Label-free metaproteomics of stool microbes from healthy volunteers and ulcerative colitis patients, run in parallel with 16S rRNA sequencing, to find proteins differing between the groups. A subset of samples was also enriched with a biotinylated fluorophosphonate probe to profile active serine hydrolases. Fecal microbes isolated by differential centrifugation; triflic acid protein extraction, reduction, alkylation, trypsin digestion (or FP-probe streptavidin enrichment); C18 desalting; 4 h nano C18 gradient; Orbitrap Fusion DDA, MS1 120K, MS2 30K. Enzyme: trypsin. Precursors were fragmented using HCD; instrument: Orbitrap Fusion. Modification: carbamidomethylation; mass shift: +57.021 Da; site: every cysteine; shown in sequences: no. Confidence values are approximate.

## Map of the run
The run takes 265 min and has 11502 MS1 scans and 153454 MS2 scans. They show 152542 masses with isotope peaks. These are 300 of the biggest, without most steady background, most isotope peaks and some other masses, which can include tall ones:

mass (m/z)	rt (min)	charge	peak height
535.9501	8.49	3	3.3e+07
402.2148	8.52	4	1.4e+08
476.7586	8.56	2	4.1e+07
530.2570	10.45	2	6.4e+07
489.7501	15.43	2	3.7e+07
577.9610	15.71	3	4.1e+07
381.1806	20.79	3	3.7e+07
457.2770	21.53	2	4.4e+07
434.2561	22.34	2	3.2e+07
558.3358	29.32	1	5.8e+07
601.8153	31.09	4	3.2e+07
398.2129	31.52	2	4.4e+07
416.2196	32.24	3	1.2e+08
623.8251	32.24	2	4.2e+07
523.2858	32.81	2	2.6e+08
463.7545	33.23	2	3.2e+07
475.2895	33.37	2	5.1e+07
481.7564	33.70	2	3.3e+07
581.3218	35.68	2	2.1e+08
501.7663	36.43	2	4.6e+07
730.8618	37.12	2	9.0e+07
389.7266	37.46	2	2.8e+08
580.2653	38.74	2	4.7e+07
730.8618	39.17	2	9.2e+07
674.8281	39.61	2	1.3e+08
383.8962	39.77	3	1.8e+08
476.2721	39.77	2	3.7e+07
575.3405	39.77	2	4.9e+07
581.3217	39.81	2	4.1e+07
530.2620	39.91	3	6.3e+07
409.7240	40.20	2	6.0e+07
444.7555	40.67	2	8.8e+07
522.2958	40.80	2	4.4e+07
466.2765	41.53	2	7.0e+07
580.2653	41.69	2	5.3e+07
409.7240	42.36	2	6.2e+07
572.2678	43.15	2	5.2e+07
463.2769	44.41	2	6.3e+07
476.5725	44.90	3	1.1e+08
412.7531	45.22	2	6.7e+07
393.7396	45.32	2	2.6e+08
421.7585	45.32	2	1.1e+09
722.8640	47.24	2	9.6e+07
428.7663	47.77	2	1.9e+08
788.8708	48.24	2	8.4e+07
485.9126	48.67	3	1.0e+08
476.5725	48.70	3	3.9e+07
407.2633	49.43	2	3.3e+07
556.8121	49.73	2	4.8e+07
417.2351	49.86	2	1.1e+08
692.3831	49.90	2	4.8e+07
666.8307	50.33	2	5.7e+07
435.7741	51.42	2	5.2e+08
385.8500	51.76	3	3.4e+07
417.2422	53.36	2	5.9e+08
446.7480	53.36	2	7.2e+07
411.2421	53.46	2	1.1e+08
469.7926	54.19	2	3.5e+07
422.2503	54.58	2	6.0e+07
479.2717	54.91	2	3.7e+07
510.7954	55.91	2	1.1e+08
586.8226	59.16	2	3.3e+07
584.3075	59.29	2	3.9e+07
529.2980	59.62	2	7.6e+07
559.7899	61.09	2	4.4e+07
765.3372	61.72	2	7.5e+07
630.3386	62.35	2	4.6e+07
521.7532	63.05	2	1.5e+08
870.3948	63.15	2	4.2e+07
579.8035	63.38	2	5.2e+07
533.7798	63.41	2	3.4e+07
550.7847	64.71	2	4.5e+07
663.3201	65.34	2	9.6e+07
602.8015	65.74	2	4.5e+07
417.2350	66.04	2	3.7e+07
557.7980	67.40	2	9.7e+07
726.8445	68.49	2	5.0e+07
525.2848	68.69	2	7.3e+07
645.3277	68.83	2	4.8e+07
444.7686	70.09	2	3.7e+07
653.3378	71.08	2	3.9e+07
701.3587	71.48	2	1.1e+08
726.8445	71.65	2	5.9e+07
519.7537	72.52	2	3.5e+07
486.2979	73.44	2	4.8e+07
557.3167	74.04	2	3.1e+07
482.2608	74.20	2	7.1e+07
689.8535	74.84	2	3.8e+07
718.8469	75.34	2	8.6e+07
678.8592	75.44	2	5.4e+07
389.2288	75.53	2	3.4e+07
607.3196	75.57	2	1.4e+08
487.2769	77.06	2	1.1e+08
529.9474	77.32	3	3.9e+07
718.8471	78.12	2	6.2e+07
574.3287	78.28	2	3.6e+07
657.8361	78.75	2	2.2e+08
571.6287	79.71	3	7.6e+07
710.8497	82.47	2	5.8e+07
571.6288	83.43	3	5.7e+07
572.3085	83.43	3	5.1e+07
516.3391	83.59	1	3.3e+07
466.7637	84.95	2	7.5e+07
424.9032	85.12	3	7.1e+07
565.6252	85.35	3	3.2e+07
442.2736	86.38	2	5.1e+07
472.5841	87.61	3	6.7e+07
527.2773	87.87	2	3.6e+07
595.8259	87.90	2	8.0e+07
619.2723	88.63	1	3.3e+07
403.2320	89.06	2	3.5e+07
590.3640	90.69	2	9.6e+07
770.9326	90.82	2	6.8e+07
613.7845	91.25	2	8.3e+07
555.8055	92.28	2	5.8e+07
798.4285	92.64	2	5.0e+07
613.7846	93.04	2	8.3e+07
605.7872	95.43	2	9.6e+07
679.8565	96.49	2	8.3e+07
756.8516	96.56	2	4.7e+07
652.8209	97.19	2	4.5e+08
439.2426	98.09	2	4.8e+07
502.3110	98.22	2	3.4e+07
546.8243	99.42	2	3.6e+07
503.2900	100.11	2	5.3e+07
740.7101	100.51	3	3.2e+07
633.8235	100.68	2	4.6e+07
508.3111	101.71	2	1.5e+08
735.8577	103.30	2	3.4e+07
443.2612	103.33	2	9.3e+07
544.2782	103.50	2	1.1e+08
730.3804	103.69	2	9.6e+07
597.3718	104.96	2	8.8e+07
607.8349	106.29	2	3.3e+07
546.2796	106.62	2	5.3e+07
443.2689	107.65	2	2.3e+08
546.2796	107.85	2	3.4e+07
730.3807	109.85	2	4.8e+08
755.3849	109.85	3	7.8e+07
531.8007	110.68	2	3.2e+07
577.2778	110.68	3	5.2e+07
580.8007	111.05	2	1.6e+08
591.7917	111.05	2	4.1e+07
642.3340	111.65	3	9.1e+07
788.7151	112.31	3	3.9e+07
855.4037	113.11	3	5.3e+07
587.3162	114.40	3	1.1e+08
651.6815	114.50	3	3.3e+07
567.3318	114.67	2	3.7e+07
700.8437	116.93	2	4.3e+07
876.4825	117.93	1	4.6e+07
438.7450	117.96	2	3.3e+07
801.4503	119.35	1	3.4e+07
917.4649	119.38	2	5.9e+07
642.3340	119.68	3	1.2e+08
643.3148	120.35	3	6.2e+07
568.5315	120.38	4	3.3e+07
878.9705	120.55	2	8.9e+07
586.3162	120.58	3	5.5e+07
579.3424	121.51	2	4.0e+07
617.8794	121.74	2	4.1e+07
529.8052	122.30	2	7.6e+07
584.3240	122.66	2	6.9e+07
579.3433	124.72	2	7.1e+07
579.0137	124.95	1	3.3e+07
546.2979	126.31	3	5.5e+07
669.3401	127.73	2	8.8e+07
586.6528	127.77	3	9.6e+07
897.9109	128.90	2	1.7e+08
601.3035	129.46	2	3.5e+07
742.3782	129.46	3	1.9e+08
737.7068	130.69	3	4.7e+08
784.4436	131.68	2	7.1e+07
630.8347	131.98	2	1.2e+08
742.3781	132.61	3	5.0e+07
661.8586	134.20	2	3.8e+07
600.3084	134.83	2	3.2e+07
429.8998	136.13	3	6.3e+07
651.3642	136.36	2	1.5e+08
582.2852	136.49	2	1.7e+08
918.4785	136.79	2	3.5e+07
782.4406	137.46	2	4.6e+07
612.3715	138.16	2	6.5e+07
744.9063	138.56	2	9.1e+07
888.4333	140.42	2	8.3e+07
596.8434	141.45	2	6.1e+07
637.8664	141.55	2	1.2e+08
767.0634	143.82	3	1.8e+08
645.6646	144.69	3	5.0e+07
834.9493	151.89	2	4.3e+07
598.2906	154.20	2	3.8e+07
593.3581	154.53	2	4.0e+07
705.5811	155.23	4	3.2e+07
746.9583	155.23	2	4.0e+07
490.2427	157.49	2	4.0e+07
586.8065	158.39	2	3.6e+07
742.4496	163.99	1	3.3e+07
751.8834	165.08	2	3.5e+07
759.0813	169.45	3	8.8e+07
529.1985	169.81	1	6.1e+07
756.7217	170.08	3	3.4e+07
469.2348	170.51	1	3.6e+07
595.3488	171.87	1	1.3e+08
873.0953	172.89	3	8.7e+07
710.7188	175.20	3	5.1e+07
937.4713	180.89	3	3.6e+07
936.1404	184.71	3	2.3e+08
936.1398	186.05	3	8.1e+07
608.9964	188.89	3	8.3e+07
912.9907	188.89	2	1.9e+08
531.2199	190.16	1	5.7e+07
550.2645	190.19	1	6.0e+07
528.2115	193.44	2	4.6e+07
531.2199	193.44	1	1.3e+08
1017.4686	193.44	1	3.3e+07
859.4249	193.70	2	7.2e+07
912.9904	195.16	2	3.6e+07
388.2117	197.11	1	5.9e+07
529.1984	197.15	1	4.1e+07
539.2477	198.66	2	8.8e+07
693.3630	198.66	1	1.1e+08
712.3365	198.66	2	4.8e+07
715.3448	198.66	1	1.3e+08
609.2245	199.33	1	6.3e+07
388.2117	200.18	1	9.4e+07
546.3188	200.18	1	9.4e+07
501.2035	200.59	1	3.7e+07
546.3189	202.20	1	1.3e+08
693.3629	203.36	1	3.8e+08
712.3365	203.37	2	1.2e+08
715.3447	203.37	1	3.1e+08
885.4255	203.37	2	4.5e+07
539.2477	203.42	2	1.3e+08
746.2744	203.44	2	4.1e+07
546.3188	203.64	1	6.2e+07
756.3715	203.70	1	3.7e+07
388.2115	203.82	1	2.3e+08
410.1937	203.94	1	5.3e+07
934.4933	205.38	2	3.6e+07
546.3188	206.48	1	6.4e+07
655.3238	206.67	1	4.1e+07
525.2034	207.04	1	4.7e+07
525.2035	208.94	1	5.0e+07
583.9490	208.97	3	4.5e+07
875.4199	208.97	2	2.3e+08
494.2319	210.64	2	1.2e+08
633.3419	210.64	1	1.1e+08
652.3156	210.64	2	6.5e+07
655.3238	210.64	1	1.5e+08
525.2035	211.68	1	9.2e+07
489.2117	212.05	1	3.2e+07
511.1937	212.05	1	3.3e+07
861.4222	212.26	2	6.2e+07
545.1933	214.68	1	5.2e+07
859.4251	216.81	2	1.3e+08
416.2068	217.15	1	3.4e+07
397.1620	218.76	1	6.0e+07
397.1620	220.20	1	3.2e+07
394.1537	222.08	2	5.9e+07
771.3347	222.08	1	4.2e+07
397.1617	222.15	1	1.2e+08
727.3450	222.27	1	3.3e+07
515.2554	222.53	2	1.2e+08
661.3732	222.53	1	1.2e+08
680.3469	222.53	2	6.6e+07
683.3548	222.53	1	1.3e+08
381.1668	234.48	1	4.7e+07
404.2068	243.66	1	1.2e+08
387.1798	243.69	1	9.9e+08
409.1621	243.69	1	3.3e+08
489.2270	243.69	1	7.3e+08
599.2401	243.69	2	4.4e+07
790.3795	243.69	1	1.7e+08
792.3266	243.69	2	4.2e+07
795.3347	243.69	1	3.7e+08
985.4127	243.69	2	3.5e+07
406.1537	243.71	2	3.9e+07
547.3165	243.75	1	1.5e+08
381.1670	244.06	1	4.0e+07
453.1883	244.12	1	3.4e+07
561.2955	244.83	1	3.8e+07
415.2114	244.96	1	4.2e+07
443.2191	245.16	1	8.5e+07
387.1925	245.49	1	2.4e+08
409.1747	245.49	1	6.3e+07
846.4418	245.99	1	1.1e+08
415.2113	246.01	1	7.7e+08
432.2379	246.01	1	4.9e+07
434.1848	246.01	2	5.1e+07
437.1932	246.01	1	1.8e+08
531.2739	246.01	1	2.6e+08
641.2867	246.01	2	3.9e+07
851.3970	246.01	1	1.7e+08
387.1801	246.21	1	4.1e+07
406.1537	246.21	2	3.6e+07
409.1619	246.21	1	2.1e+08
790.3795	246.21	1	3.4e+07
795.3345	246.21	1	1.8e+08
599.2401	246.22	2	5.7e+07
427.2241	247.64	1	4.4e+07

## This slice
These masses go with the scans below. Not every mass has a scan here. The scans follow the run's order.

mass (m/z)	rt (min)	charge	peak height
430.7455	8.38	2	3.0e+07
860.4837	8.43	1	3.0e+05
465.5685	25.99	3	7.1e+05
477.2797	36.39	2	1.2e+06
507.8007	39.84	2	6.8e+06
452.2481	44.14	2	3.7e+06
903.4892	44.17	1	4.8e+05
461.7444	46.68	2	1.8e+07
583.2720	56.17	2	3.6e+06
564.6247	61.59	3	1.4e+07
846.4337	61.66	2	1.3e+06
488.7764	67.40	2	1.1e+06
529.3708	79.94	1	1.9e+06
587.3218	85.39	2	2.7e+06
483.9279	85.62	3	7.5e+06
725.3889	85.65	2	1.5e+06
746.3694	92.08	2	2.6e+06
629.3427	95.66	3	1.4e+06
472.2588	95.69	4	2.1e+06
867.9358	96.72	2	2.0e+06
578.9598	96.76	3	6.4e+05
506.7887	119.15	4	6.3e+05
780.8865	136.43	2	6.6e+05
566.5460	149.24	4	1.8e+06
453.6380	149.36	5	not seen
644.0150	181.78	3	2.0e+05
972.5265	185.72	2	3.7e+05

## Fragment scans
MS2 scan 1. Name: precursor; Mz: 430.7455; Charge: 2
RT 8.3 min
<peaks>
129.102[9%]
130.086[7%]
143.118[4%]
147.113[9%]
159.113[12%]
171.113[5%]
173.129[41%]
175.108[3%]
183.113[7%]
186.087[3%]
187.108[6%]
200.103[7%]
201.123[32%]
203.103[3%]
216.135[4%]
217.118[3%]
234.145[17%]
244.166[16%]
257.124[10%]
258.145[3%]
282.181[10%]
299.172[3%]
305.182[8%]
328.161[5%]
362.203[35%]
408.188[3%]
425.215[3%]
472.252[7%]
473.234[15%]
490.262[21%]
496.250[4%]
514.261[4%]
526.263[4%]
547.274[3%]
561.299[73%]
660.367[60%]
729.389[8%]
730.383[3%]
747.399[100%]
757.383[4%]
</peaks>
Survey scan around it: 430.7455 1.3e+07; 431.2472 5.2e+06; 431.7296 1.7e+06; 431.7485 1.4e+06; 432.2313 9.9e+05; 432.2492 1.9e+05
Call: ISVAQGASK (confident, 99%)
Ions assigned:
ion	m/z
y8+	747.399
y6+	561.299
y7+	660.367
a2+	173.129
y4+	362.203
b2+	201.123
y5+	490.262
y2+	234.145
y5-NH3+	473.234
internal SV-CO	159.113
b3-H2O+	282.181
internal AQG	257.124
y1-H2O+	129.102
y1+	147.113
y3+	305.182
y8-H2O+	729.389
b2-H2O+	183.113
internal AQ	200.103
y1-NH3+	130.086
y5-H2O+	472.252
internal SV	187.108
internal AQGA	328.161
internal VA	171.113
y2-H2O+	216.135
internal VA-CO	143.118
internal VAQ	299.172
internal SVA	258.145
internal QG	186.087
y2-NH3+	217.118

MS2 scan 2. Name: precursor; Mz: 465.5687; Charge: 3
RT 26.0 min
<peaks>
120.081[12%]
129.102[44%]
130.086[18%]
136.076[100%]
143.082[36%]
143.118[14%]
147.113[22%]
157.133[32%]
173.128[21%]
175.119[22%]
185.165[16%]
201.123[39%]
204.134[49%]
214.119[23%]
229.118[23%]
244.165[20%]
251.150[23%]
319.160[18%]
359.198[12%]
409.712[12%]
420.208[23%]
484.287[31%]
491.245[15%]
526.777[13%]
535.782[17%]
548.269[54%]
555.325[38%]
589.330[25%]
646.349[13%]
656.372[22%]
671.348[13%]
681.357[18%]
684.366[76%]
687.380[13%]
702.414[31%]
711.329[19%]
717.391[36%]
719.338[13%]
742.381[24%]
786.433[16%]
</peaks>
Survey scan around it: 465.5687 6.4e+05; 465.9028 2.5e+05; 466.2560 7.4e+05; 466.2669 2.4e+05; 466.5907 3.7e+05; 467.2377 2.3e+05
Call: VRVD[+14.0157]AEYGATDGK (likely, 65%); or VR[+14.0157]VDAEYGATDGK (unlikely, 25%)
Localization is not certain.
Ions assigned under the best match:
ion	m/z
imm. Y	136.076
b6+	684.366
y6+	548.269
y2+	204.134
y1-H2O+	129.102
internal VD[+14.0157]-CO	201.123
b5+	555.325
b4+	484.287
y4+	420.208
internal VD[+14.0157]	229.118
a6+	656.372
y1+	147.113
y7+	711.329
y1-NH3+	130.086
y3+	319.160
y5+	491.245
b2-NH3++	120.081

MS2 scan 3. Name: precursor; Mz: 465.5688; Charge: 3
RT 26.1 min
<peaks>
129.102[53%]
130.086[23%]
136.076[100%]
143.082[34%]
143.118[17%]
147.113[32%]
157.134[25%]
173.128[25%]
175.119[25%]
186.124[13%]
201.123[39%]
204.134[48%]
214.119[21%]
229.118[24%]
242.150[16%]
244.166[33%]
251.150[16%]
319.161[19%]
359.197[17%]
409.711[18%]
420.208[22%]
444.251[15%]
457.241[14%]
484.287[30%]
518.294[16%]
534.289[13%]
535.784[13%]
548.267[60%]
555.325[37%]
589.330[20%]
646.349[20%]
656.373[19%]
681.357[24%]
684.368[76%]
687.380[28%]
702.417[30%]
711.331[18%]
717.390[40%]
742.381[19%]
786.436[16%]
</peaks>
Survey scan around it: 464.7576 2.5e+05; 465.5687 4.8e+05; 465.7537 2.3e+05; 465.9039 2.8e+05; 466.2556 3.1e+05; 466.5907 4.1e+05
Call: none found

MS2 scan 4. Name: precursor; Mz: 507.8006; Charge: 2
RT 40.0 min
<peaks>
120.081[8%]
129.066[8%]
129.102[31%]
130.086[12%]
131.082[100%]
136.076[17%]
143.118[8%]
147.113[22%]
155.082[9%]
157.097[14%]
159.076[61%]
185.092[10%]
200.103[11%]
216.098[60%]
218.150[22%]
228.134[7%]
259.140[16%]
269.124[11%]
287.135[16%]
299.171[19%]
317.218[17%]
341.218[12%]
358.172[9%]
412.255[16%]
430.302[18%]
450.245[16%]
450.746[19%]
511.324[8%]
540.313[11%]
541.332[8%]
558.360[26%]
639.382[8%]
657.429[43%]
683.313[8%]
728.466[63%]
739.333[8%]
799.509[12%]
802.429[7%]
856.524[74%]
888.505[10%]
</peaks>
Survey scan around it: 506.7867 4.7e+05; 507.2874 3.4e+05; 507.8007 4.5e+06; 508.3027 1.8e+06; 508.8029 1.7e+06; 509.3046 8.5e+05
Call: SAGAAVQLVAK (confident, 99%)
Ions assigned:
ion	m/z
a2+	131.082
y9+	856.524
y7+	728.466
b2+	159.076
b3+	216.098
y6+	657.429
y1-H2O+	129.102
y5+	558.360
y2+	218.150
y1+	147.113
internal AVQ	299.171
y4+	430.302
y3+	317.218
a4+	259.140
internal AVQL	412.255
b4+	287.135
y8+	799.509
internal VQL	341.218
y1-NH3+	130.086
b4-H2O+	269.124
internal AGA	200.103
b5+	358.172
y5-NH3+	541.332
internal AG	129.066
internal VQ	228.134

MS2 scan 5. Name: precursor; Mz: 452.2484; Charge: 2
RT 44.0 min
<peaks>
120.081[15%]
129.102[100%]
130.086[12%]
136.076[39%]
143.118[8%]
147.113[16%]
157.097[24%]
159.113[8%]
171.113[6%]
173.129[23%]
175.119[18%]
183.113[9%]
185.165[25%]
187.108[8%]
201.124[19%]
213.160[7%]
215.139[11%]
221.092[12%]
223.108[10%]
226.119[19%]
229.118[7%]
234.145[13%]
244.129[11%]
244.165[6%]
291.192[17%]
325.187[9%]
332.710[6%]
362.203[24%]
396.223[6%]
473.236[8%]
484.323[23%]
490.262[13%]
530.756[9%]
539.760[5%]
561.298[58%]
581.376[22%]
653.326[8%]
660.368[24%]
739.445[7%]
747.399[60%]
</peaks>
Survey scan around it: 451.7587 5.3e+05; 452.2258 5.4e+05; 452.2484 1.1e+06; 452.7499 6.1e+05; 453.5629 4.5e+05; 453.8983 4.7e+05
Against scan 1, this peptide measures about 43.01 Da heavier. Shared peaks include that scan's y1+, y2+, y4+, y5+, y6+, y7+ and y8+. Shifted by that mass: that scan's b2+ to 244.129.
Call: [+43.0058]-ISVAQGASK (probable, 85%)
Ions assigned:
ion	m/z
a1+	129.102
y8+	747.399
y6+	561.298
y7+	660.368
y4+	362.203
b1+	157.097
b2-H2O+	226.119
y1+	147.113
y2+	234.145
y5+	490.262
y1-NH3+	130.086
b2+	244.129
b3-H2O+	325.187
internal VA-CO	143.118
y5-NH3+	473.236
internal SV	187.108
internal SV-CO	159.113
b7-NH3+	653.326
b4-H2O+	396.223
internal VA	171.113

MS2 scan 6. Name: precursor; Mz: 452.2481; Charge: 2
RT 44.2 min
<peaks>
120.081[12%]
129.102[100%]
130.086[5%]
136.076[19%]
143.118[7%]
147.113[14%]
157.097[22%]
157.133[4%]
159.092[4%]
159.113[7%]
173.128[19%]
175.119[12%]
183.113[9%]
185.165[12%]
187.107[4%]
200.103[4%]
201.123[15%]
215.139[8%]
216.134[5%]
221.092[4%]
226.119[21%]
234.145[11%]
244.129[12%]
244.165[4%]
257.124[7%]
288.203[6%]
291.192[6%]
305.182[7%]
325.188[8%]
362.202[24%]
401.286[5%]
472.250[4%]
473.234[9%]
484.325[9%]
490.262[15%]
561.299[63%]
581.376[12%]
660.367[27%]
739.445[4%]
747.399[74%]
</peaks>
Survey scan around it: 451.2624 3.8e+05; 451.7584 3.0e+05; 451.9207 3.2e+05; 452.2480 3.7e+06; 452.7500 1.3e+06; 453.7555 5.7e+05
The same precursor as scan 5 and at about the same time. The peaks in common include scan 5's b2+, y1+, y2+, y4+, y5+, y6+, y7+ and y8+.
Call: [+43.0058]-ISVAQGASK (probable, 85%)
Ions assigned:
ion	m/z
a1+	129.102
y8+	747.399
y6+	561.299
y7+	660.367
y4+	362.202
b1+	157.097
b2-H2O+	226.119
y5+	490.262
y1+	147.113
b2+	244.129
y2+	234.145
y5-NH3+	473.234
b3-H2O+	325.188
internal SV-CO	159.113
internal AQG	257.124
y3+	305.182
y1-NH3+	130.086
a2+	216.134
internal AQ	200.103
y5-H2O+	472.250
internal SV	187.107

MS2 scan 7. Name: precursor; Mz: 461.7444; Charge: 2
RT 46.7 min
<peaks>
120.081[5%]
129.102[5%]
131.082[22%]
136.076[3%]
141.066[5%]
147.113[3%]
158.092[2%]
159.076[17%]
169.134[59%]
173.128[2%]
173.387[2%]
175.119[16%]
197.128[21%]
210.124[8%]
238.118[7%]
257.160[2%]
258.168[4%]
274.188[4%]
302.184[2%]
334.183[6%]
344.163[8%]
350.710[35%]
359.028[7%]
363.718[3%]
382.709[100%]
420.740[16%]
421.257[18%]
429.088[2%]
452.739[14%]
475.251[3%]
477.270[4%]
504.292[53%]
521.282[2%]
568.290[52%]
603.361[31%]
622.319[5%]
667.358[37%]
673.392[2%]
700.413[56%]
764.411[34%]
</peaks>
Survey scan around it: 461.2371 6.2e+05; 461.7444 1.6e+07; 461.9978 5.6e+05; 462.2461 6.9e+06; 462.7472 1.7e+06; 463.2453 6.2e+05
Call: GTPVM[+15.9949]FVR (confident, 99%)
Ions assigned:
ion	m/z
y6++	382.709
internal PV-CO	169.134
y6-CH4SO+	700.413
y4-CH4SO+	504.292
y4+	568.290
y5+	667.358
y6-CH4SO++	350.710
y6+	764.411
y5-CH4SO+	603.361
a2+	131.082
internal PV	197.128
y3+	421.257
b2+	159.076
y1+	175.119
p-H2O++	452.739
internal PVM[+15.9949]	344.163
b3-H2O+	238.118
y5++	334.183
imm. F	120.081
b2-H2O+	141.066
y2+	274.188
y1-NH3+	158.092
y2-NH3+	257.160
y5-CH4SO++	302.184

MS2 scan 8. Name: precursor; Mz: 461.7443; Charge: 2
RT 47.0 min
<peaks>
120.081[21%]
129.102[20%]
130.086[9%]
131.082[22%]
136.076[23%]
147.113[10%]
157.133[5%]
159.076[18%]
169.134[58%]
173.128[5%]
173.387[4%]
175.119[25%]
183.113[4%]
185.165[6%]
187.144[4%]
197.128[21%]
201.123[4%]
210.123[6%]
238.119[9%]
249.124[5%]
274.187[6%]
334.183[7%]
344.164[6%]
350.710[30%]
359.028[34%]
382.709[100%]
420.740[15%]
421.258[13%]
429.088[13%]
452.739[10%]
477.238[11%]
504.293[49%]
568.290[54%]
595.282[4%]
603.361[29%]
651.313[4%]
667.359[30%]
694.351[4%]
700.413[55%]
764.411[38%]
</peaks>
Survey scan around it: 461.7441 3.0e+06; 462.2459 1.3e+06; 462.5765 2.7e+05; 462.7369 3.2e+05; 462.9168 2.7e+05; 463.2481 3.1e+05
Same precursor as scan 7 and at about the same time. Recurring here: scan 7's y1+, y2+, y3+, y4+, y5+, y5++, y6+ and y6++.
Call: GTPVM[+15.9949]FVR (confident, 99%)
Ions assigned:
ion	m/z
y6++	382.709
internal PV-CO	169.134
y6-CH4SO+	700.413
y4+	568.290
y4-CH4SO+	504.293
y6+	764.411
y6-CH4SO++	350.710
y5+	667.359
y5-CH4SO+	603.361
y1+	175.119
a2+	131.082
internal PV	197.128
imm. F	120.081
b2+	159.076
y3+	421.258
p-H2O++	452.739
b3-H2O+	238.119
y5++	334.183
internal PVM[+15.9949]	344.164
y2+	274.187

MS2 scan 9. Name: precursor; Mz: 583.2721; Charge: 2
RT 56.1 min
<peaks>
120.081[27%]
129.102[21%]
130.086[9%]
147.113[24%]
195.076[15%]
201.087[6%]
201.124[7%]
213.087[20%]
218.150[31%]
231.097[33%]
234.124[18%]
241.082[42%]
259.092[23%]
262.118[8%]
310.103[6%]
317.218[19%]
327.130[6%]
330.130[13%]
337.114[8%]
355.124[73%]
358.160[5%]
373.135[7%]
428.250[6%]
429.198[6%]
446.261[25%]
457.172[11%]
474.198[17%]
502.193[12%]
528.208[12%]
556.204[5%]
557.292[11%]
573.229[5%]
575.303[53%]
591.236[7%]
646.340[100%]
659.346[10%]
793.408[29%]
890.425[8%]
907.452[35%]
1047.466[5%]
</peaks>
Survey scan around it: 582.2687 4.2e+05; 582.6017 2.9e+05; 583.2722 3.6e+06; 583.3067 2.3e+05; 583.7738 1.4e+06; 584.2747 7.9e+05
Call: EENFAEEVAK (confident, 99%)
Ions assigned:
ion	m/z
y6+	646.340
b3-H2O+	355.124
y5+	575.303
b2-H2O+	241.082
y8+	907.452
a2+	231.097
y2+	218.150
y7+	793.408
imm. F	120.081
y4+	446.261
y1+	147.113
b2+	259.092
y1-H2O+	129.102
y3+	317.218
internal NF-CO	234.124
internal AEE	330.130
b4-H2O+	502.193
y5-H2O+	557.292
y1-NH3+	130.086
internal NF	262.118
y8-NH3+	890.425
y2-NH3+	201.124
b3+	373.135
b5+	591.236
y4-H2O+	428.250
internal AE	201.087
internal AEEV	429.198
b5-H2O+	573.229
internal EEV	358.160

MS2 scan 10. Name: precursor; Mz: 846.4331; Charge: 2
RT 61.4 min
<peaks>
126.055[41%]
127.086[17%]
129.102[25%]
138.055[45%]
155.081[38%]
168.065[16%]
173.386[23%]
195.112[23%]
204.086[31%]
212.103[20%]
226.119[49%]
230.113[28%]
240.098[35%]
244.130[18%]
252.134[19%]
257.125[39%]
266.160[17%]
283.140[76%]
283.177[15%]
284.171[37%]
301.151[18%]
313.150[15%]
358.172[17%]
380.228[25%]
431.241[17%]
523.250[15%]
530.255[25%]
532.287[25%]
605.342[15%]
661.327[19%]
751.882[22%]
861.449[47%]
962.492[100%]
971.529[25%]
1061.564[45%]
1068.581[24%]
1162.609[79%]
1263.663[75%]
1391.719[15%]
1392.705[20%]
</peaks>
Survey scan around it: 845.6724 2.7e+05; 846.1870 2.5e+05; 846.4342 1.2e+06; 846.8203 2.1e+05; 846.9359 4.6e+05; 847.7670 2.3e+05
Call: ATQQTTVTSIETFHK (confident, 99%)
Ions assigned:
ion	m/z
y8+	962.492
y10+	1162.609
b3-H2O+	283.140
y11+	1263.663
y7+	861.449
y9+	1061.564
internal QQ	257.125
b2-H2O+	155.081
y2+	284.171
internal TQ	230.113
y4+	532.287
b5+	530.255
y1-H2O+	129.102
y13-NH3++	751.882
internal TQ-H2O	212.103
y5+	661.327
b3+	301.151
internal TQQ	358.172
y2-H2O+	266.160
y3+	431.241
y12+	1391.719

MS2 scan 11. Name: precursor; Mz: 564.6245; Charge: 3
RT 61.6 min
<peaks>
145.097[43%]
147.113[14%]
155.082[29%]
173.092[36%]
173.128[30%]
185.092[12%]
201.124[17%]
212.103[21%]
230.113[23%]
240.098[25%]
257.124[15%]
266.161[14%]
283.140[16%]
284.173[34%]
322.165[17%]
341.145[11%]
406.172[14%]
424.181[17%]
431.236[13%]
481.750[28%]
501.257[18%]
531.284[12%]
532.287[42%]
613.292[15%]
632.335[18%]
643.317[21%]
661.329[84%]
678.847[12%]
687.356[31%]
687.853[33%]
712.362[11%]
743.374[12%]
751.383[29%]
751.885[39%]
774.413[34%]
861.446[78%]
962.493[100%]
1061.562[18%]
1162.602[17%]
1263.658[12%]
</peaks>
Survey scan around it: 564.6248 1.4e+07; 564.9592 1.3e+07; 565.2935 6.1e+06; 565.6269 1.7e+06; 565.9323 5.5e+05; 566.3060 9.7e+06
Same neutral mass as scan 10, in a different charge state and at about the same time. The peaks in common include that scan's y3+, y4+, y5+, y7+, y8+, y9+, y10+ and y11+.
Call: ATQQTTVTSIETFHK (confident, 99%)
Ions assigned:
ion	m/z
y8+	962.493
y5+	661.329
y7+	861.446
a2+	145.097
y4+	532.287
y13-H2O++ isotope	751.885
b2+	173.092
y6+	774.413
y2+	284.173
y12-NH3++	687.853
y12-H2O++	687.356
internal TV-CO	173.128
y13-H2O++	751.383
b2-H2O+	155.082
y8++	481.750
internal TQ	230.113
y5-H2O+	643.317
internal TQ-H2O	212.103
y9+	1061.562
y11++	632.335
y10+	1162.602
internal TV	201.124
y5-H2O++	322.165
b3-H2O+	283.140
internal QQ	257.124
b6-H2O+	613.292
y2-H2O+	266.161
y1+	147.113
y3+	431.236
y9++	531.284
y11+	1263.658
b7-H2O+	712.362

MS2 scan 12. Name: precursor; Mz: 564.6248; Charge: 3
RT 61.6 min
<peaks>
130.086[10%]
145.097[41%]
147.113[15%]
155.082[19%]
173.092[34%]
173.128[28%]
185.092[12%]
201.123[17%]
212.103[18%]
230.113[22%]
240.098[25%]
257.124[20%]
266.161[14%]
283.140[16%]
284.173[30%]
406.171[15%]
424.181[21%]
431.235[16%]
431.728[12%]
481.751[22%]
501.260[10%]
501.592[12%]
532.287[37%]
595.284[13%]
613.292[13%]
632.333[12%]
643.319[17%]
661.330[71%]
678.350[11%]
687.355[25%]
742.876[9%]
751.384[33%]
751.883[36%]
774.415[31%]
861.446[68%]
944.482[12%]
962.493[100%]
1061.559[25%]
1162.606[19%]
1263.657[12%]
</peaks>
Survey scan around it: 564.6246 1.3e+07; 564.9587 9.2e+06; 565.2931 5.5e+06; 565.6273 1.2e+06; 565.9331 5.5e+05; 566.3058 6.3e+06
Same precursor as scan 11 and at about the same time. The peaks in common include scan 11's y6+, y7+, y8+, y8++, y9+, y10+, y11+ and y11++.
Call: ATQQTTVTSIETFHK (confident, 99%)
Ions assigned:
ion	m/z
y8+	962.493
y5+	661.330
y7+	861.446
a2+	145.097
y4+	532.287
y13-NH3++	751.883
b2+	173.092
y13-H2O++	751.384
y6+	774.415
y2+	284.173
internal TV-CO	173.128
y9+	1061.559
y12-H2O++	687.355
internal TQ	230.113
y8++	481.751
internal QQ	257.124
b2-H2O+	155.082
y10+	1162.606
internal TQ-H2O	212.103
y5-H2O+	643.319
internal TV	201.123
b3-H2O+	283.140
y1+	147.113
y2-H2O+	266.161
b6-H2O+	613.292
y11+	1263.657
y8-H2O+	944.482
y11++	632.333
y1-NH3+	130.086

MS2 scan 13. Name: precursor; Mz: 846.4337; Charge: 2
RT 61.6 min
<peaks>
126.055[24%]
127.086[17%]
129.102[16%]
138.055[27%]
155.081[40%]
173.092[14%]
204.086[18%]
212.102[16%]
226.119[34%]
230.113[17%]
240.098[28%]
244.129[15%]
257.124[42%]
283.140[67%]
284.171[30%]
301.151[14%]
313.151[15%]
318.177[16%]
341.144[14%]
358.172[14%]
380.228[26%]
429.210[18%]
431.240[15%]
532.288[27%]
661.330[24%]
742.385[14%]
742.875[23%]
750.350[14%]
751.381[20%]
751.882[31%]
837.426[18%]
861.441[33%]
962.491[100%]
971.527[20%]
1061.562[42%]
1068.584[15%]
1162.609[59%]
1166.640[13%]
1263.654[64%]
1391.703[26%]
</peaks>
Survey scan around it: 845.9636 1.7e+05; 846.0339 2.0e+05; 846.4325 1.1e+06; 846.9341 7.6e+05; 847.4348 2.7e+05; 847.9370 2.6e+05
The same neutral mass as scan 12, in a different charge state and at about the same time. Recurring here: that scan's y2+, y4+, y5+, y7+, y8+, y9+, y10+ and y11+.
Call: ATQQTTVTSIETFHK (confident, 99%)
Ions assigned:
ion	m/z
y8+	962.491
b3-H2O+	283.140
y11+	1263.654
y10+	1162.609
y9+	1061.562
internal QQ	257.124
b2-H2O+	155.081
y7+	861.441
y13-NH3++	751.882
y2+	284.171
y4+	532.288
y5+	661.330
y13-H2O++	751.381
b4+	429.210
p-H2O++	837.426
internal TQ	230.113
internal TQ-H2O	212.102
y1-H2O+	129.102
y3+	431.240
b3+	301.151
b2+	173.092
internal TQQ	358.172

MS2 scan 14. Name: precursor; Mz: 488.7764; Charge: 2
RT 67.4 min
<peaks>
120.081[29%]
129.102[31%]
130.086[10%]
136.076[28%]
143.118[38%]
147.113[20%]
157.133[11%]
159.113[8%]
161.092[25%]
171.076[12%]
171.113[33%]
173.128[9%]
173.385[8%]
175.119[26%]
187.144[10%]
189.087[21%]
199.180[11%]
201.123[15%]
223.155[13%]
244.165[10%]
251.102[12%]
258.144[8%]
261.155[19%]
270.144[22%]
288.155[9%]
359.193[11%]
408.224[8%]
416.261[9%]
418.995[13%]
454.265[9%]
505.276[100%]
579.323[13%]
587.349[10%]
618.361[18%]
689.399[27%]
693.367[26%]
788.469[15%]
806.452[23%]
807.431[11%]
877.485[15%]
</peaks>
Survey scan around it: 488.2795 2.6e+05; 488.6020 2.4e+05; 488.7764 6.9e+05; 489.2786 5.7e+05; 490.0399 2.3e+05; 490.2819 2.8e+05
Call: TSVAIPFNK (confident, 99%)
Ions assigned:
ion	m/z
y4+	505.276
internal VA-CO	143.118
internal VA	171.113
y1-H2O+	129.102
imm. F	120.081
y6+	689.399
a2+	161.092
b3-H2O+	270.144
b2+	189.087
y1+	147.113
y2+	261.155
y5+	618.361
y7+	788.469
b2-H2O+	171.076
b4+	359.193
y1-NH3+	130.086
b5-H2O+	454.265
b3+	288.155
y3+	408.224
internal SVA	258.144

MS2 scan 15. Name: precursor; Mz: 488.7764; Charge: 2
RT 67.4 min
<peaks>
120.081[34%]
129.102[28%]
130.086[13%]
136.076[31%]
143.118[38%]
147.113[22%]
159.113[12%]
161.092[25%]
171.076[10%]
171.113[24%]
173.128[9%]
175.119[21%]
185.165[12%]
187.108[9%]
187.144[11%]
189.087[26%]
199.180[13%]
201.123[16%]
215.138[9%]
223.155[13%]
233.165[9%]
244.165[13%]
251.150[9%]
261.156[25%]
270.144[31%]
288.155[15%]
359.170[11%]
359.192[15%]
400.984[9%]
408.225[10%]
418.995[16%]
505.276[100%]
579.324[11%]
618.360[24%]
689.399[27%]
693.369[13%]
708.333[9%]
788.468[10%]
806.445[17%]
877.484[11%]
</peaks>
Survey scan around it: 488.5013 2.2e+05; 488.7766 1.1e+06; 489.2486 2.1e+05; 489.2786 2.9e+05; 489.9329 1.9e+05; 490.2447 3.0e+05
Same precursor as scan 14 and at about the same time. Recurring here: that scan's b4+, y1+, y2+, y3+, y4+, y5+, y6+ and y7+.
Call: TSVAIPFNK (confident, 99%)
Ions assigned:
ion	m/z
y4+	505.276
internal VA-CO	143.118
imm. F	120.081
b3-H2O+	270.144
y1-H2O+	129.102
y6+	689.399
b2+	189.087
a2+	161.092
y2+	261.156
y5+	618.360
internal VA	171.113
y1+	147.113
b3+	288.155
b4+	359.192
y1-NH3+	130.086
internal SV-CO	159.113
internal PFN	359.170
y7+	788.468
b2-H2O+	171.076
y3+	408.225
internal SV	187.108

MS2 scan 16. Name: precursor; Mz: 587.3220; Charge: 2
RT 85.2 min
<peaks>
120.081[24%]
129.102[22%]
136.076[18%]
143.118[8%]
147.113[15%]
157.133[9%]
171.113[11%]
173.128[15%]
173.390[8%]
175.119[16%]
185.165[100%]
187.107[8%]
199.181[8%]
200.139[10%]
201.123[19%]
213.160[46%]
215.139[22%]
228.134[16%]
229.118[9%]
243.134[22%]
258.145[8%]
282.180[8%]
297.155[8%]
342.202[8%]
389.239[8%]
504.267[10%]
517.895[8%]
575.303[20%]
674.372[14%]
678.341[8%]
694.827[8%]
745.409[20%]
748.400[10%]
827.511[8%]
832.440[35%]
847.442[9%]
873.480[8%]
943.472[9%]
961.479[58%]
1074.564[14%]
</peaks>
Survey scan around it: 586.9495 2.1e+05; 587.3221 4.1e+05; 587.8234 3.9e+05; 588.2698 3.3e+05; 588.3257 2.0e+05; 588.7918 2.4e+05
Call: VLESAVADLEK (confident, 99%)
Ions assigned:
ion	m/z
a2+	185.165
y9+	961.479
b2+	213.160
y8+	832.440
internal LE-CO	215.139
internal LE	243.134
y1-H2O+	129.102
y5+	575.303
y7+	745.409
internal DL-CO	201.123
y1+	147.113
y6+	674.372
y10+	1074.564
internal AV	171.113
y4+	504.267
y9-H2O+	943.472
internal DL	229.118
y2-H2O+	258.145
internal AV-CO	143.118
y3+	389.239
b3+	342.202

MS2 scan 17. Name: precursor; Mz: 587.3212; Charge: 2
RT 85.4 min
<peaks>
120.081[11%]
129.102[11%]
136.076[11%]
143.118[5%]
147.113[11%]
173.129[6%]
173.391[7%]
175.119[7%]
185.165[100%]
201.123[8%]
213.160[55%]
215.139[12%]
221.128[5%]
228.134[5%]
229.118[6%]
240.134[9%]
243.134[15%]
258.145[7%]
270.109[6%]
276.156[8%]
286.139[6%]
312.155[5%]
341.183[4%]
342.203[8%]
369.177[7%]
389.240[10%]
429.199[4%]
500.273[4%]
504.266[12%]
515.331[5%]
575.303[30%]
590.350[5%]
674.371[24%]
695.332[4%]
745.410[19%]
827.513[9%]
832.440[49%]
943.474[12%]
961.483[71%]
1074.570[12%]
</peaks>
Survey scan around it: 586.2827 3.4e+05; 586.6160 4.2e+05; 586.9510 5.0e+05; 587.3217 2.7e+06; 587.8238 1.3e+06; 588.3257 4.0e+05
The same precursor as scan 16 and at about the same time. Shared peaks include scan 16's y3+, y4+, y5+, y6+, y7+, y8+, y9+ and y10+.
Call: VLESAVADLEK (confident, 99%)
Ions assigned:
ion	m/z
a2+	185.165
y9+	961.483
b2+	213.160
y8+	832.440
y5+	575.303
y6+	674.371
y7+	745.410
internal LE	243.134
y9-H2O+	943.474
y4+	504.266
internal LE-CO	215.139
y10+	1074.570
y1+	147.113
y1-H2O+	129.102
y3+	389.240
internal DL-CO	201.123
b3+	342.203
y2+	276.156
y2-H2O+	258.145
internal DL	229.118
internal VAD	286.139
b5+	500.273
internal ADLE	429.199

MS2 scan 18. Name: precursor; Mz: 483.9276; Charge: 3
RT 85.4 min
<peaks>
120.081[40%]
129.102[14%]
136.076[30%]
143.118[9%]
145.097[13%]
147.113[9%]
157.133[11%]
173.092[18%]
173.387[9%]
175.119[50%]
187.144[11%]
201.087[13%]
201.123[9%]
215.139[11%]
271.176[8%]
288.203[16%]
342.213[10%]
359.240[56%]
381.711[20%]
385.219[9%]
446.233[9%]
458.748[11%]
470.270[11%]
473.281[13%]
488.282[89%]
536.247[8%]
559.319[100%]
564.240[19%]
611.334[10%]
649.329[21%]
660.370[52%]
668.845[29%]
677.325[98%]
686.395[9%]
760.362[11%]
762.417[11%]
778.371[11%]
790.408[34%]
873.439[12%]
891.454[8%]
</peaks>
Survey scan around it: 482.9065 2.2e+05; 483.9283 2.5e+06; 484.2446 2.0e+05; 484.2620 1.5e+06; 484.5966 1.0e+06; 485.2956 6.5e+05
Call: IDRYELTAEALR (confident, 99%)
Ions assigned:
ion	m/z
y5+	559.319
b5+	677.325
y4+	488.282
y3+	359.240
y6+	660.370
y1+	175.119
b6+	790.408
imm. Y	136.076
y11++	668.845
a5+	649.329
internal DRYE	564.240
internal TA	173.092
y2+	288.203
internal TA-CO	145.097
internal AE	201.087
b7-H2O+	873.439
internal LT-CO	187.144
a6+	762.417
internal LT	215.139
y4-H2O+	470.270
y10++	611.334
y3-NH3+	342.213
b3+	385.219
b7++	446.233
a2+	201.123
y2-NH3+	271.176
b7+	891.454

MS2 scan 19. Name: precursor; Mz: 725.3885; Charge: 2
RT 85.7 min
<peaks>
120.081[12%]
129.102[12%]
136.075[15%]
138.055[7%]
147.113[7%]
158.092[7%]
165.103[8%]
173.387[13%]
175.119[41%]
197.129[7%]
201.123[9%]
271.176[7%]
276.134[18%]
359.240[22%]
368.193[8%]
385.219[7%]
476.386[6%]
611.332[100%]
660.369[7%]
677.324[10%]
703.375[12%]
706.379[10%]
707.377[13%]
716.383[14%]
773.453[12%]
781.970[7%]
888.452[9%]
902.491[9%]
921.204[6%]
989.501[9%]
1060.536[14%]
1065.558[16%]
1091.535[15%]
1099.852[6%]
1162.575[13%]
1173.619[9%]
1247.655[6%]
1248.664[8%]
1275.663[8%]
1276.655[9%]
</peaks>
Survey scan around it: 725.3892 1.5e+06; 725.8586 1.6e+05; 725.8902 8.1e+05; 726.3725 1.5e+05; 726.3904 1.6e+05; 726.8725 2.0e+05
Same neutral mass as scan 18, at another charge and at about the same time. The peaks in common include that scan's b3+, b5+, y1+, y3+, y6+ and y10++.
Call: IDRYELTAEALR (confident, 99%)
Ions assigned:
ion	m/z
y10++	611.332
y1+	175.119
y3+	359.240
y9+	1065.558
imm. Y	136.075
b9+	1091.535
p-H2O++	716.383
b10+	1162.575
y7+	773.453
b5+	677.324
y8+	902.491
a2+	201.123
b11+	1275.663
b3-NH3+	368.193
b3+	385.219
y2-NH3+	271.176
y6+	660.369
y1-NH3+	158.092

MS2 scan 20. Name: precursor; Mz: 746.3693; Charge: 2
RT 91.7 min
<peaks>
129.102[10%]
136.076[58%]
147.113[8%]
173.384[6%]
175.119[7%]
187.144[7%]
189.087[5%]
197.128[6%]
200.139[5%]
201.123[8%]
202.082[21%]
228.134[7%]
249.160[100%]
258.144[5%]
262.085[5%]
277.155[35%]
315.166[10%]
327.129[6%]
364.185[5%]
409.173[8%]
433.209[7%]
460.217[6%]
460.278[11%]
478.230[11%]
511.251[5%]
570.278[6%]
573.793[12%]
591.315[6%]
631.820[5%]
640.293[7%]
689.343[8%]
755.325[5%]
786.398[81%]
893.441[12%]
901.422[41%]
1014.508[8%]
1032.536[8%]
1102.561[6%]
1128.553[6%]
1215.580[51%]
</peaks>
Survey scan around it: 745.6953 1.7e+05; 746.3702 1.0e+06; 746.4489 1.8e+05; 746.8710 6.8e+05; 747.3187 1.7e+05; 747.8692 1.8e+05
Call: YISNIDPNDLAEK (confident, 99%)
Ions assigned:
ion	m/z
a2+	249.160
y7+	786.398
imm. Y	136.076
y11+	1215.580
y8+	901.422
b2+	277.155
internal SN	202.082
b4+	478.230
y4+	460.278
internal ISN	315.166
y1-H2O+	129.102
y6+	689.343
y9+	1014.508
internal IS	201.123
y1+	147.113
internal NI	228.134
internal PNDLAE	640.293
y10+	1128.553
internal DPN	327.129
b4-H2O+	460.217
b5+	591.315
internal PNDLA	511.251
y2-H2O+	258.144
internal NI-CO	200.139
b3+	364.185

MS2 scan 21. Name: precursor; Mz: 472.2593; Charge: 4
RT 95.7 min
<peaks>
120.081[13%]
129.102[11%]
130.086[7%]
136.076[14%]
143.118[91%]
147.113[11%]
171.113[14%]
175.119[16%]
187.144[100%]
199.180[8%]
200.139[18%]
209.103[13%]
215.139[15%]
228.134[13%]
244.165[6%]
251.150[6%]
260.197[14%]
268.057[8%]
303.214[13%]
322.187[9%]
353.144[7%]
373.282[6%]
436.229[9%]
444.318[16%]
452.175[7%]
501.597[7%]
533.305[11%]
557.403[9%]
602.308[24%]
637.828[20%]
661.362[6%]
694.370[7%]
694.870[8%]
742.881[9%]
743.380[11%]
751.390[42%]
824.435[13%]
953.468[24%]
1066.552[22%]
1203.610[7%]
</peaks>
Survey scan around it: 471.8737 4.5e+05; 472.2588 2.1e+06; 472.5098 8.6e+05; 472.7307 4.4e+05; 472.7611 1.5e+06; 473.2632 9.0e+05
Call: GITINIAHIEYQTEKR (confident, 99%)
Ions assigned:
ion	m/z
internal IT-CO	187.144
a2+	143.118
y12++	751.390
y9++	602.308
y7+	953.468
y8+	1066.552
y10++	637.828
internal IN-CO	200.139
y1+	175.119
internal IT	215.139
imm. Y	136.076
b2+	171.113
y2+	303.214
internal IN	228.134
internal AH	209.103
y4+	533.305
y12-NH3++ isotope	743.380
y12-NH3++	742.881
internal IAH	322.187
internal NIAH	436.229
y11++ isotope	694.870
y11++	694.370
y9+	1203.610
a3+	244.165
y5+	661.362
internal HI	251.150

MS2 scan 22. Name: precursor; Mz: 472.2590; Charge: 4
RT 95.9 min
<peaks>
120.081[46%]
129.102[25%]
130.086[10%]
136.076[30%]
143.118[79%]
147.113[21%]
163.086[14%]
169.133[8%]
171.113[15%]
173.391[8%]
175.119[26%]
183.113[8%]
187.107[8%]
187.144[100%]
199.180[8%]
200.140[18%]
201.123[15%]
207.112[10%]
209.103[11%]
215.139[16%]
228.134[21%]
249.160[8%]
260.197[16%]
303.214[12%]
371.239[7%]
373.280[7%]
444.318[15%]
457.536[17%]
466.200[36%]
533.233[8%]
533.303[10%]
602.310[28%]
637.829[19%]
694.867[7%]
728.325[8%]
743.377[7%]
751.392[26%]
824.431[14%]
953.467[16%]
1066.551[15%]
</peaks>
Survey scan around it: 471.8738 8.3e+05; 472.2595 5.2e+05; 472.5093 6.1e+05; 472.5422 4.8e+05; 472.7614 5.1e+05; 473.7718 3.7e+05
The same precursor as scan 21 and at about the same time. The peaks in common include that scan's y1+, y2+, y4+, y7+, y8+, y9++, y10++ and y12++.
Call: GITINIAHIEYQTEKR (confident, 99%)
Ions assigned:
ion	m/z
a2+	143.118
imm. Y	136.076
y9++	602.310
y12++	751.392
y1+	175.119
y10++	637.829
y7+	953.467
b2+	171.113
y8+	1066.551
y6+	824.431
y2+	303.214
y4+	533.303

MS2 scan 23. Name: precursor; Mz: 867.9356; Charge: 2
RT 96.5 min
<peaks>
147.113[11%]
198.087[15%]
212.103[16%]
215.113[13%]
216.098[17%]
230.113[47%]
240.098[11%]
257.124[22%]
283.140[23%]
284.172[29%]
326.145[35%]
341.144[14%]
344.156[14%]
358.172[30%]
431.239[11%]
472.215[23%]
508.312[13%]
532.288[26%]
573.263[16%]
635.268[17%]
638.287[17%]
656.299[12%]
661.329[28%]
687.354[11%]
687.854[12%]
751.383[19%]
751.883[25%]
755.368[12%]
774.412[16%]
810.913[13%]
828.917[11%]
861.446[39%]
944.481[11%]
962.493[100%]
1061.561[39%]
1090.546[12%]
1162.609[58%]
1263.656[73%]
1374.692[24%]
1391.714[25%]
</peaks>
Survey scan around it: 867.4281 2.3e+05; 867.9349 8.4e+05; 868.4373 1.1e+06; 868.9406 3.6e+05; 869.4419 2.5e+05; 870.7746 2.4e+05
Against scan 13, the neutral mass is about 43.00 Da heavier. The peaks in common include scan 13's y3+, y4+, y5+, y7+, y8+, y9+, y10+ and y11+. Moved by the same mass: scan 13's b2+ to 216.098, b3+ to 344.156, b4+ to 472.215.
Call: [+43.0058]-ATQQTTVTSIETFHK (probable, 90%)
Ions assigned:
ion	m/z
y8+	962.493
y11+	1263.656
y10+	1162.609
internal TQ	230.113
y9+	1061.561
y7+	861.446
b3-H2O+	326.145
internal TQQ	358.172
y2+	284.172
y5+	661.329
y4+	532.288
y12+	1391.714
y13-NH3++	751.883
y12-NH3+	1374.692
b4+	472.215
internal QQ	257.124
y13-H2O++	751.383
b2+	216.098
b5+	573.263
internal TQ-H2O	212.103
y6+	774.412
b2-H2O+	198.087
b3+	344.156
y14++	810.913
b7-H2O+	755.368
b6-H2O+	656.299
y12-NH3++	687.854
y1+	147.113
y12-H2O++	687.354
y8-H2O+	944.481
y3+	431.239

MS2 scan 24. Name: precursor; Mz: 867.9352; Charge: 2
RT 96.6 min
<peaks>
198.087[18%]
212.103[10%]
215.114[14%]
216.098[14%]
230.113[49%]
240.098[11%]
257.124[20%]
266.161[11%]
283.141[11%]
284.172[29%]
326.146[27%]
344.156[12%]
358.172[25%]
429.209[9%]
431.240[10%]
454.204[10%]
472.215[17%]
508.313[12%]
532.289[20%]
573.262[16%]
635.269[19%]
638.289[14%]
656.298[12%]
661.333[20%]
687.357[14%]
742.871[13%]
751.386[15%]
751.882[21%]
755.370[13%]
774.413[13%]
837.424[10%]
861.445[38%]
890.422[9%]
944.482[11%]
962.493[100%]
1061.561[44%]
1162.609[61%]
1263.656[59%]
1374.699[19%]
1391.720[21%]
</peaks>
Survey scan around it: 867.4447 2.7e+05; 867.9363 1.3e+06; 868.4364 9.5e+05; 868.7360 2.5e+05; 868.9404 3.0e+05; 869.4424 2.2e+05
The same precursor as scan 23 and at about the same time. Shared peaks include that scan's y5+, y6+, y7+, y8+, y9+, y10+, y11+ and y12+.
Call: [+43.0058]-ATQQTTVTSIETFHK (probable, 85%)
Ions assigned:
ion	m/z
y8+	962.493
y10+	1162.609
y11+	1263.656
internal TQ	230.113
y9+	1061.561
y7+	861.445
y2+	284.172
b3-H2O+	326.146
internal TQQ	358.172
y12+	1391.720
y13-NH3++	751.882
y4+	532.289
y5+	661.333
internal QQ	257.124
y12-NH3+	1374.699
b2-H2O+	198.087
b4+	472.215
b5+	573.262
y13-H2O++	751.386
y12-H2O++	687.357
b2+	216.098
b7-H2O+	755.370
y6+	774.413
b6-H2O+	656.298
b3+	344.156
y2-H2O+	266.161
y8-H2O+	944.482
internal TQ-H2O	212.103
b4-H2O+	454.204
y3+	431.240

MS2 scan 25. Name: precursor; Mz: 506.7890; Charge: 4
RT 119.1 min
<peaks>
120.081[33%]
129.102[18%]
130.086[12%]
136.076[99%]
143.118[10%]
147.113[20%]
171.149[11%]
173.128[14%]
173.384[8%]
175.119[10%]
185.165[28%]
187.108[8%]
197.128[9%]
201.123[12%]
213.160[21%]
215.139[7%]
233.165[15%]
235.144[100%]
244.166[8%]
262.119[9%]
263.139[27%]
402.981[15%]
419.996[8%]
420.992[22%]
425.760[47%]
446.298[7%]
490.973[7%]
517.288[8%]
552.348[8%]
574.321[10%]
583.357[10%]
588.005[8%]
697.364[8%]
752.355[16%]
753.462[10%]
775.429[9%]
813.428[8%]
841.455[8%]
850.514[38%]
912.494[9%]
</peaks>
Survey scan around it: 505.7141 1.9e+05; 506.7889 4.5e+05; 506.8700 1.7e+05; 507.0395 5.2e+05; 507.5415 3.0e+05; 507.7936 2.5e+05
Call: YVVLVSHGTFAPGLHSVLK (probable, 90%)
Ions assigned:
ion	m/z
a2+	235.144
imm. Y	136.076
y8++	425.760
y8+	850.514
imm. F	120.081
internal VL-CO	185.165
b2+	263.139
internal VL	213.160
y1+	147.113
y1-H2O+	129.102
y1-NH3+	130.086
y7+	753.462
y5+	583.357
y15++	775.429
y15+++	517.288
y17+++	588.005
internal VS	187.108
y4-NH3++	215.139
y4+	446.298

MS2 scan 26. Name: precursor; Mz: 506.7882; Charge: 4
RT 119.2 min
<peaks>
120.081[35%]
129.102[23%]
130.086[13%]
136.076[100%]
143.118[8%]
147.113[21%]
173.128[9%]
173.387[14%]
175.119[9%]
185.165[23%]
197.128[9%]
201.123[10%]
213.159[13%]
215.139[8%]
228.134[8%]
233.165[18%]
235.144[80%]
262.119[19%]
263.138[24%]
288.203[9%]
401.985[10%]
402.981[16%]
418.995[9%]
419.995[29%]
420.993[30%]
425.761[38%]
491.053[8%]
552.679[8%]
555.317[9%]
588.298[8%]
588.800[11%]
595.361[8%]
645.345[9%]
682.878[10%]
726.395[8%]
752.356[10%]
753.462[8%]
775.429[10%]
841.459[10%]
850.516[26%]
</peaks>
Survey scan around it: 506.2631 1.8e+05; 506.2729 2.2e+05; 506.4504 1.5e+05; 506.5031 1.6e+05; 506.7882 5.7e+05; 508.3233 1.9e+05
The same precursor as scan 25 and at about the same time. The peaks in common include that scan's b2+, y1+, y7+, y8+, y8++ and y15++.
Call: YVVLVSHGTFAPGLHSVLK (probable, 90%)
Ions assigned:
ion	m/z
imm. Y	136.076
a2+	235.144
y8++	425.761
imm. F	120.081
y8+	850.516
b2+	263.138
y1-H2O+	129.102
internal VL-CO	185.165
y1+	147.113
y1-NH3+	130.086
internal VL	213.159
y15++	775.429
y7+	753.462
y4-NH3++	215.139

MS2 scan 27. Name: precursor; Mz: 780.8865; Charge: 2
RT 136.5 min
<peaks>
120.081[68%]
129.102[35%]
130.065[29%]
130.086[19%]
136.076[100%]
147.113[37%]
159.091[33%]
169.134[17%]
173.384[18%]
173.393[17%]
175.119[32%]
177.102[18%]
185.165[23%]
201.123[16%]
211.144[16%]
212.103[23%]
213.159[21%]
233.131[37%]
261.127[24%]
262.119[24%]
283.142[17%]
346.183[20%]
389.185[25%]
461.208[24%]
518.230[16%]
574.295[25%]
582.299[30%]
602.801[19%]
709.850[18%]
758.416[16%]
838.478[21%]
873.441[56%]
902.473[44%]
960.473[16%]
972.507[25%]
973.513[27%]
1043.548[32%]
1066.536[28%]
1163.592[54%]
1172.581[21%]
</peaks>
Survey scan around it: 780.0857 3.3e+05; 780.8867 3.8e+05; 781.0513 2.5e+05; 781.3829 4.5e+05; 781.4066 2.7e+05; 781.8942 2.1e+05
Call: M[+15.9949]LQEAVDALIDNGR (confident, 99%)
Ions assigned:
ion	m/z
y8+	873.441
a2+	233.131
y1+	175.119
y10+	1043.548
y9+ isotope	973.513
y5+	574.295
b3+	389.185
y9+	972.507
y4+	461.208
b2+	261.127
y11+	1172.581
y3+	346.183
y7+	758.416
b4+	518.230

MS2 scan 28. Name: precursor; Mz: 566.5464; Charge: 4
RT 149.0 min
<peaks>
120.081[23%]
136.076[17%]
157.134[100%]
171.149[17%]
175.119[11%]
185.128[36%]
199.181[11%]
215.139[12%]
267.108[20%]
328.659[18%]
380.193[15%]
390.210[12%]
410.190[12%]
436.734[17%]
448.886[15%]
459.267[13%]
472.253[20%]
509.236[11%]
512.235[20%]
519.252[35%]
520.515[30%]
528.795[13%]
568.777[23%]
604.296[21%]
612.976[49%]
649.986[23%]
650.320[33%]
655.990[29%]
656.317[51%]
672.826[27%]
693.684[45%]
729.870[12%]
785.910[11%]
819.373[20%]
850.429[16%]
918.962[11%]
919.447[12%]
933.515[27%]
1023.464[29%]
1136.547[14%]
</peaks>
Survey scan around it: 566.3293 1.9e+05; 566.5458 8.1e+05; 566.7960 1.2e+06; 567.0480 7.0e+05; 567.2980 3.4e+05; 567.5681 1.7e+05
Call: AIIEHEILHALGFYHEQSR (confident, 99%)
Ions assigned:
ion	m/z
a2+	157.134
y5+	656.317
y15+++	612.976
y17+++	693.684
b2+	185.128
y4+	519.252
y17++++	520.515
y16+++	655.990
y8+	1023.464
y11++	672.826
y9++	568.777
imm. F	120.081
y10++	604.296
y6+	819.373
internal EH	267.108
y8++	512.235
y5++	328.659
imm. Y	136.076
y14++	850.429
y11+++	448.886
internal IEH	380.193
y9+	1136.547
b9++	528.795
y6++	410.190
y3+	390.210
y1+	175.119
internal IEHE	509.236
y13++	785.910
y15++	918.962

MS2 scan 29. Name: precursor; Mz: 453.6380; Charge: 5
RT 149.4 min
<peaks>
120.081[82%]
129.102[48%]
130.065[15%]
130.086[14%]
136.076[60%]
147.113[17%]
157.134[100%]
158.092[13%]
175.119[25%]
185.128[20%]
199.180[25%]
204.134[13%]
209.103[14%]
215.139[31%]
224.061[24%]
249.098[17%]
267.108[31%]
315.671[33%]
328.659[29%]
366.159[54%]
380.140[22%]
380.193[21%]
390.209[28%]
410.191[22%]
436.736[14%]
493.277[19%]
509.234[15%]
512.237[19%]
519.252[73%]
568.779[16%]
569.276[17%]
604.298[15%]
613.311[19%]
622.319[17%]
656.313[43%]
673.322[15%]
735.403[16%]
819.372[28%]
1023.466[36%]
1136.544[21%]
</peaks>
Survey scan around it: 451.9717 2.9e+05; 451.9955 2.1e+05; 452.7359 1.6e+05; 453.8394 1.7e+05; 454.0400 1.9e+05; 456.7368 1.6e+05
Call: AIIEHEILHALGFYHEQSR with an M+1 precursor (confident, 99%)
Ions assigned:
ion	m/z
a2+	157.134
imm. F	120.081
y4+	519.252
imm. Y	136.076
y5+	656.313
y8+	1023.466
internal EH	267.108
y5++	328.659
y6+	819.372
y3+	390.209
y1+	175.119
y6++	410.191
y9+	1136.544
internal IEH	380.193
b2+	185.128
y8++	512.237
internal IIEH	493.277
internal EH-H2O	249.098
y9++ isotope	569.276
y9++	568.779
internal IEHE	509.234
y10++	604.298
internal HA	209.103
y1-NH3+	158.092

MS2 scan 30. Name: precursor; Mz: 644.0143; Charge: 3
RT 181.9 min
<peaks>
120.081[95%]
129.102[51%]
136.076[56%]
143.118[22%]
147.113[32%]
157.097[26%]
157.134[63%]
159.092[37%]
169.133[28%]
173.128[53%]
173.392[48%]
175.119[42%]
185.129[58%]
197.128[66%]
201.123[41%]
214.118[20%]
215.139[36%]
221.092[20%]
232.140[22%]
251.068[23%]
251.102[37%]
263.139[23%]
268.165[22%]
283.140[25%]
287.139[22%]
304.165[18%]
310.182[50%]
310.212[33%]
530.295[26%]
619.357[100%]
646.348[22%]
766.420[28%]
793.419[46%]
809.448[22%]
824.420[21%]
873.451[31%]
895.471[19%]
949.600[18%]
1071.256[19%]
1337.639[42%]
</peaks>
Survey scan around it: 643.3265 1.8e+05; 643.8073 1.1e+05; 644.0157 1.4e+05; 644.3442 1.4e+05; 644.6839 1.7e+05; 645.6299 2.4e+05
Call: ALVPVLPSEEEFPYAIR (probable, 90%)
Ions assigned:
ion	m/z
y5+	619.357
imm. F	120.081
a2+	157.134
b2+	185.129
imm. Y	136.076
y5++	310.182
y1+	175.119
y11+	1337.639
internal LVP	310.212
y15++	873.451
y6+	766.420
y7+	895.471

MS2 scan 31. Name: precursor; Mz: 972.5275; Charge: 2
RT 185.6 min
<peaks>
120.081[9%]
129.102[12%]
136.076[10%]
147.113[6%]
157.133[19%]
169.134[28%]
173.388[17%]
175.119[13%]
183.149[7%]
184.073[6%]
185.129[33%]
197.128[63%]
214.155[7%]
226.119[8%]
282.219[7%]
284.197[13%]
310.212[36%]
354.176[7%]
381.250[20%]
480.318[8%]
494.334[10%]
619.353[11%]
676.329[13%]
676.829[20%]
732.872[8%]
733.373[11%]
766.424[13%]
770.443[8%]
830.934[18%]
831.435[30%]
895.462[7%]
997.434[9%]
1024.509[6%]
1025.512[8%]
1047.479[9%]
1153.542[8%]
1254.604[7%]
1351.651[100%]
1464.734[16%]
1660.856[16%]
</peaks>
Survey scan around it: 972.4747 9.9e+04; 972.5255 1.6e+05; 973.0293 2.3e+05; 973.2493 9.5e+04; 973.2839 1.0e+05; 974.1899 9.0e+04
Relative to scan 30, the neutral mass is about 14.02 Da heavier. Recurring here: scan 30's b2+, y1+, y5+, y6+ and y7+. Shifted by that mass: scan 30's y11+ to 1351.651.
Call: ALVPVLPSE[+14.0157]EEFPYAIR (likely, 75%)
Ions assigned:
ion	m/z
y11+	1351.651
internal VP	197.128
internal LVP	310.212
b2+	185.129
y14++ isotope	831.435
internal VP-CO	169.134
y11++ isotope	676.829
b4+	381.250
a2+	157.133
y14++	830.934
y14+	1660.856
y12+	1464.734
y11++	676.329
y6+	766.424
b3+	284.197
y1+	175.119
y5+	619.353
y12++ isotope	733.373
imm. Y	136.076
imm. F	120.081
y12++	732.872
b5+	480.318
y7+	895.462
y10+	1254.604
y8+	1024.509

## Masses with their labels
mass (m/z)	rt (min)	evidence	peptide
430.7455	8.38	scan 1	ISVAQGASK
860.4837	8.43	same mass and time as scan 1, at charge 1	ISVAQGASK
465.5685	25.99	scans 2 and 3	VRVD[+14.0157]AEYGATDGK (site uncertain)
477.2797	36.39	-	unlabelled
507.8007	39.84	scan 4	SAGAAVQLVAK
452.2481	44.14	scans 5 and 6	[+43.0058]-ISVAQGASK
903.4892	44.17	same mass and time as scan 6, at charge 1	[+43.0058]-ISVAQGASK
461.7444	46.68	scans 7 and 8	GTPVM[+15.9949]FVR
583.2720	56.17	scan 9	EENFAEEVAK
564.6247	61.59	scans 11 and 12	ATQQTTVTSIETFHK
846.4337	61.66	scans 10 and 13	ATQQTTVTSIETFHK
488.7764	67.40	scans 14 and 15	TSVAIPFNK
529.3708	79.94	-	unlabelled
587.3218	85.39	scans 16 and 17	VLESAVADLEK
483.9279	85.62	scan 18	IDRYELTAEALR
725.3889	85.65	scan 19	IDRYELTAEALR
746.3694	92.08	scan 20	YISNIDPNDLAEK
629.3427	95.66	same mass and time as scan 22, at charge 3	GITINIAHIEYQTEKR
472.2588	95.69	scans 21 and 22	GITINIAHIEYQTEKR
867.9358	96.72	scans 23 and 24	[+43.0058]-ATQQTTVTSIETFHK
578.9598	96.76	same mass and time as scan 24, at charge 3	[+43.0058]-ATQQTTVTSIETFHK
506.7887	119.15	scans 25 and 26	YVVLVSHGTFAPGLHSVLK
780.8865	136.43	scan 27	M[+15.9949]LQEAVDALIDNGR
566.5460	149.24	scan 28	AIIEHEILHALGFYHEQSR
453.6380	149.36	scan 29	AIIEHEILHALGFYHEQSR with an M+1 precursor
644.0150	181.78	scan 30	ALVPVLPSEEEFPYAIR
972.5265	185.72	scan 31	ALVPVLPSE[+14.0157]EEFPYAIR (uncertain)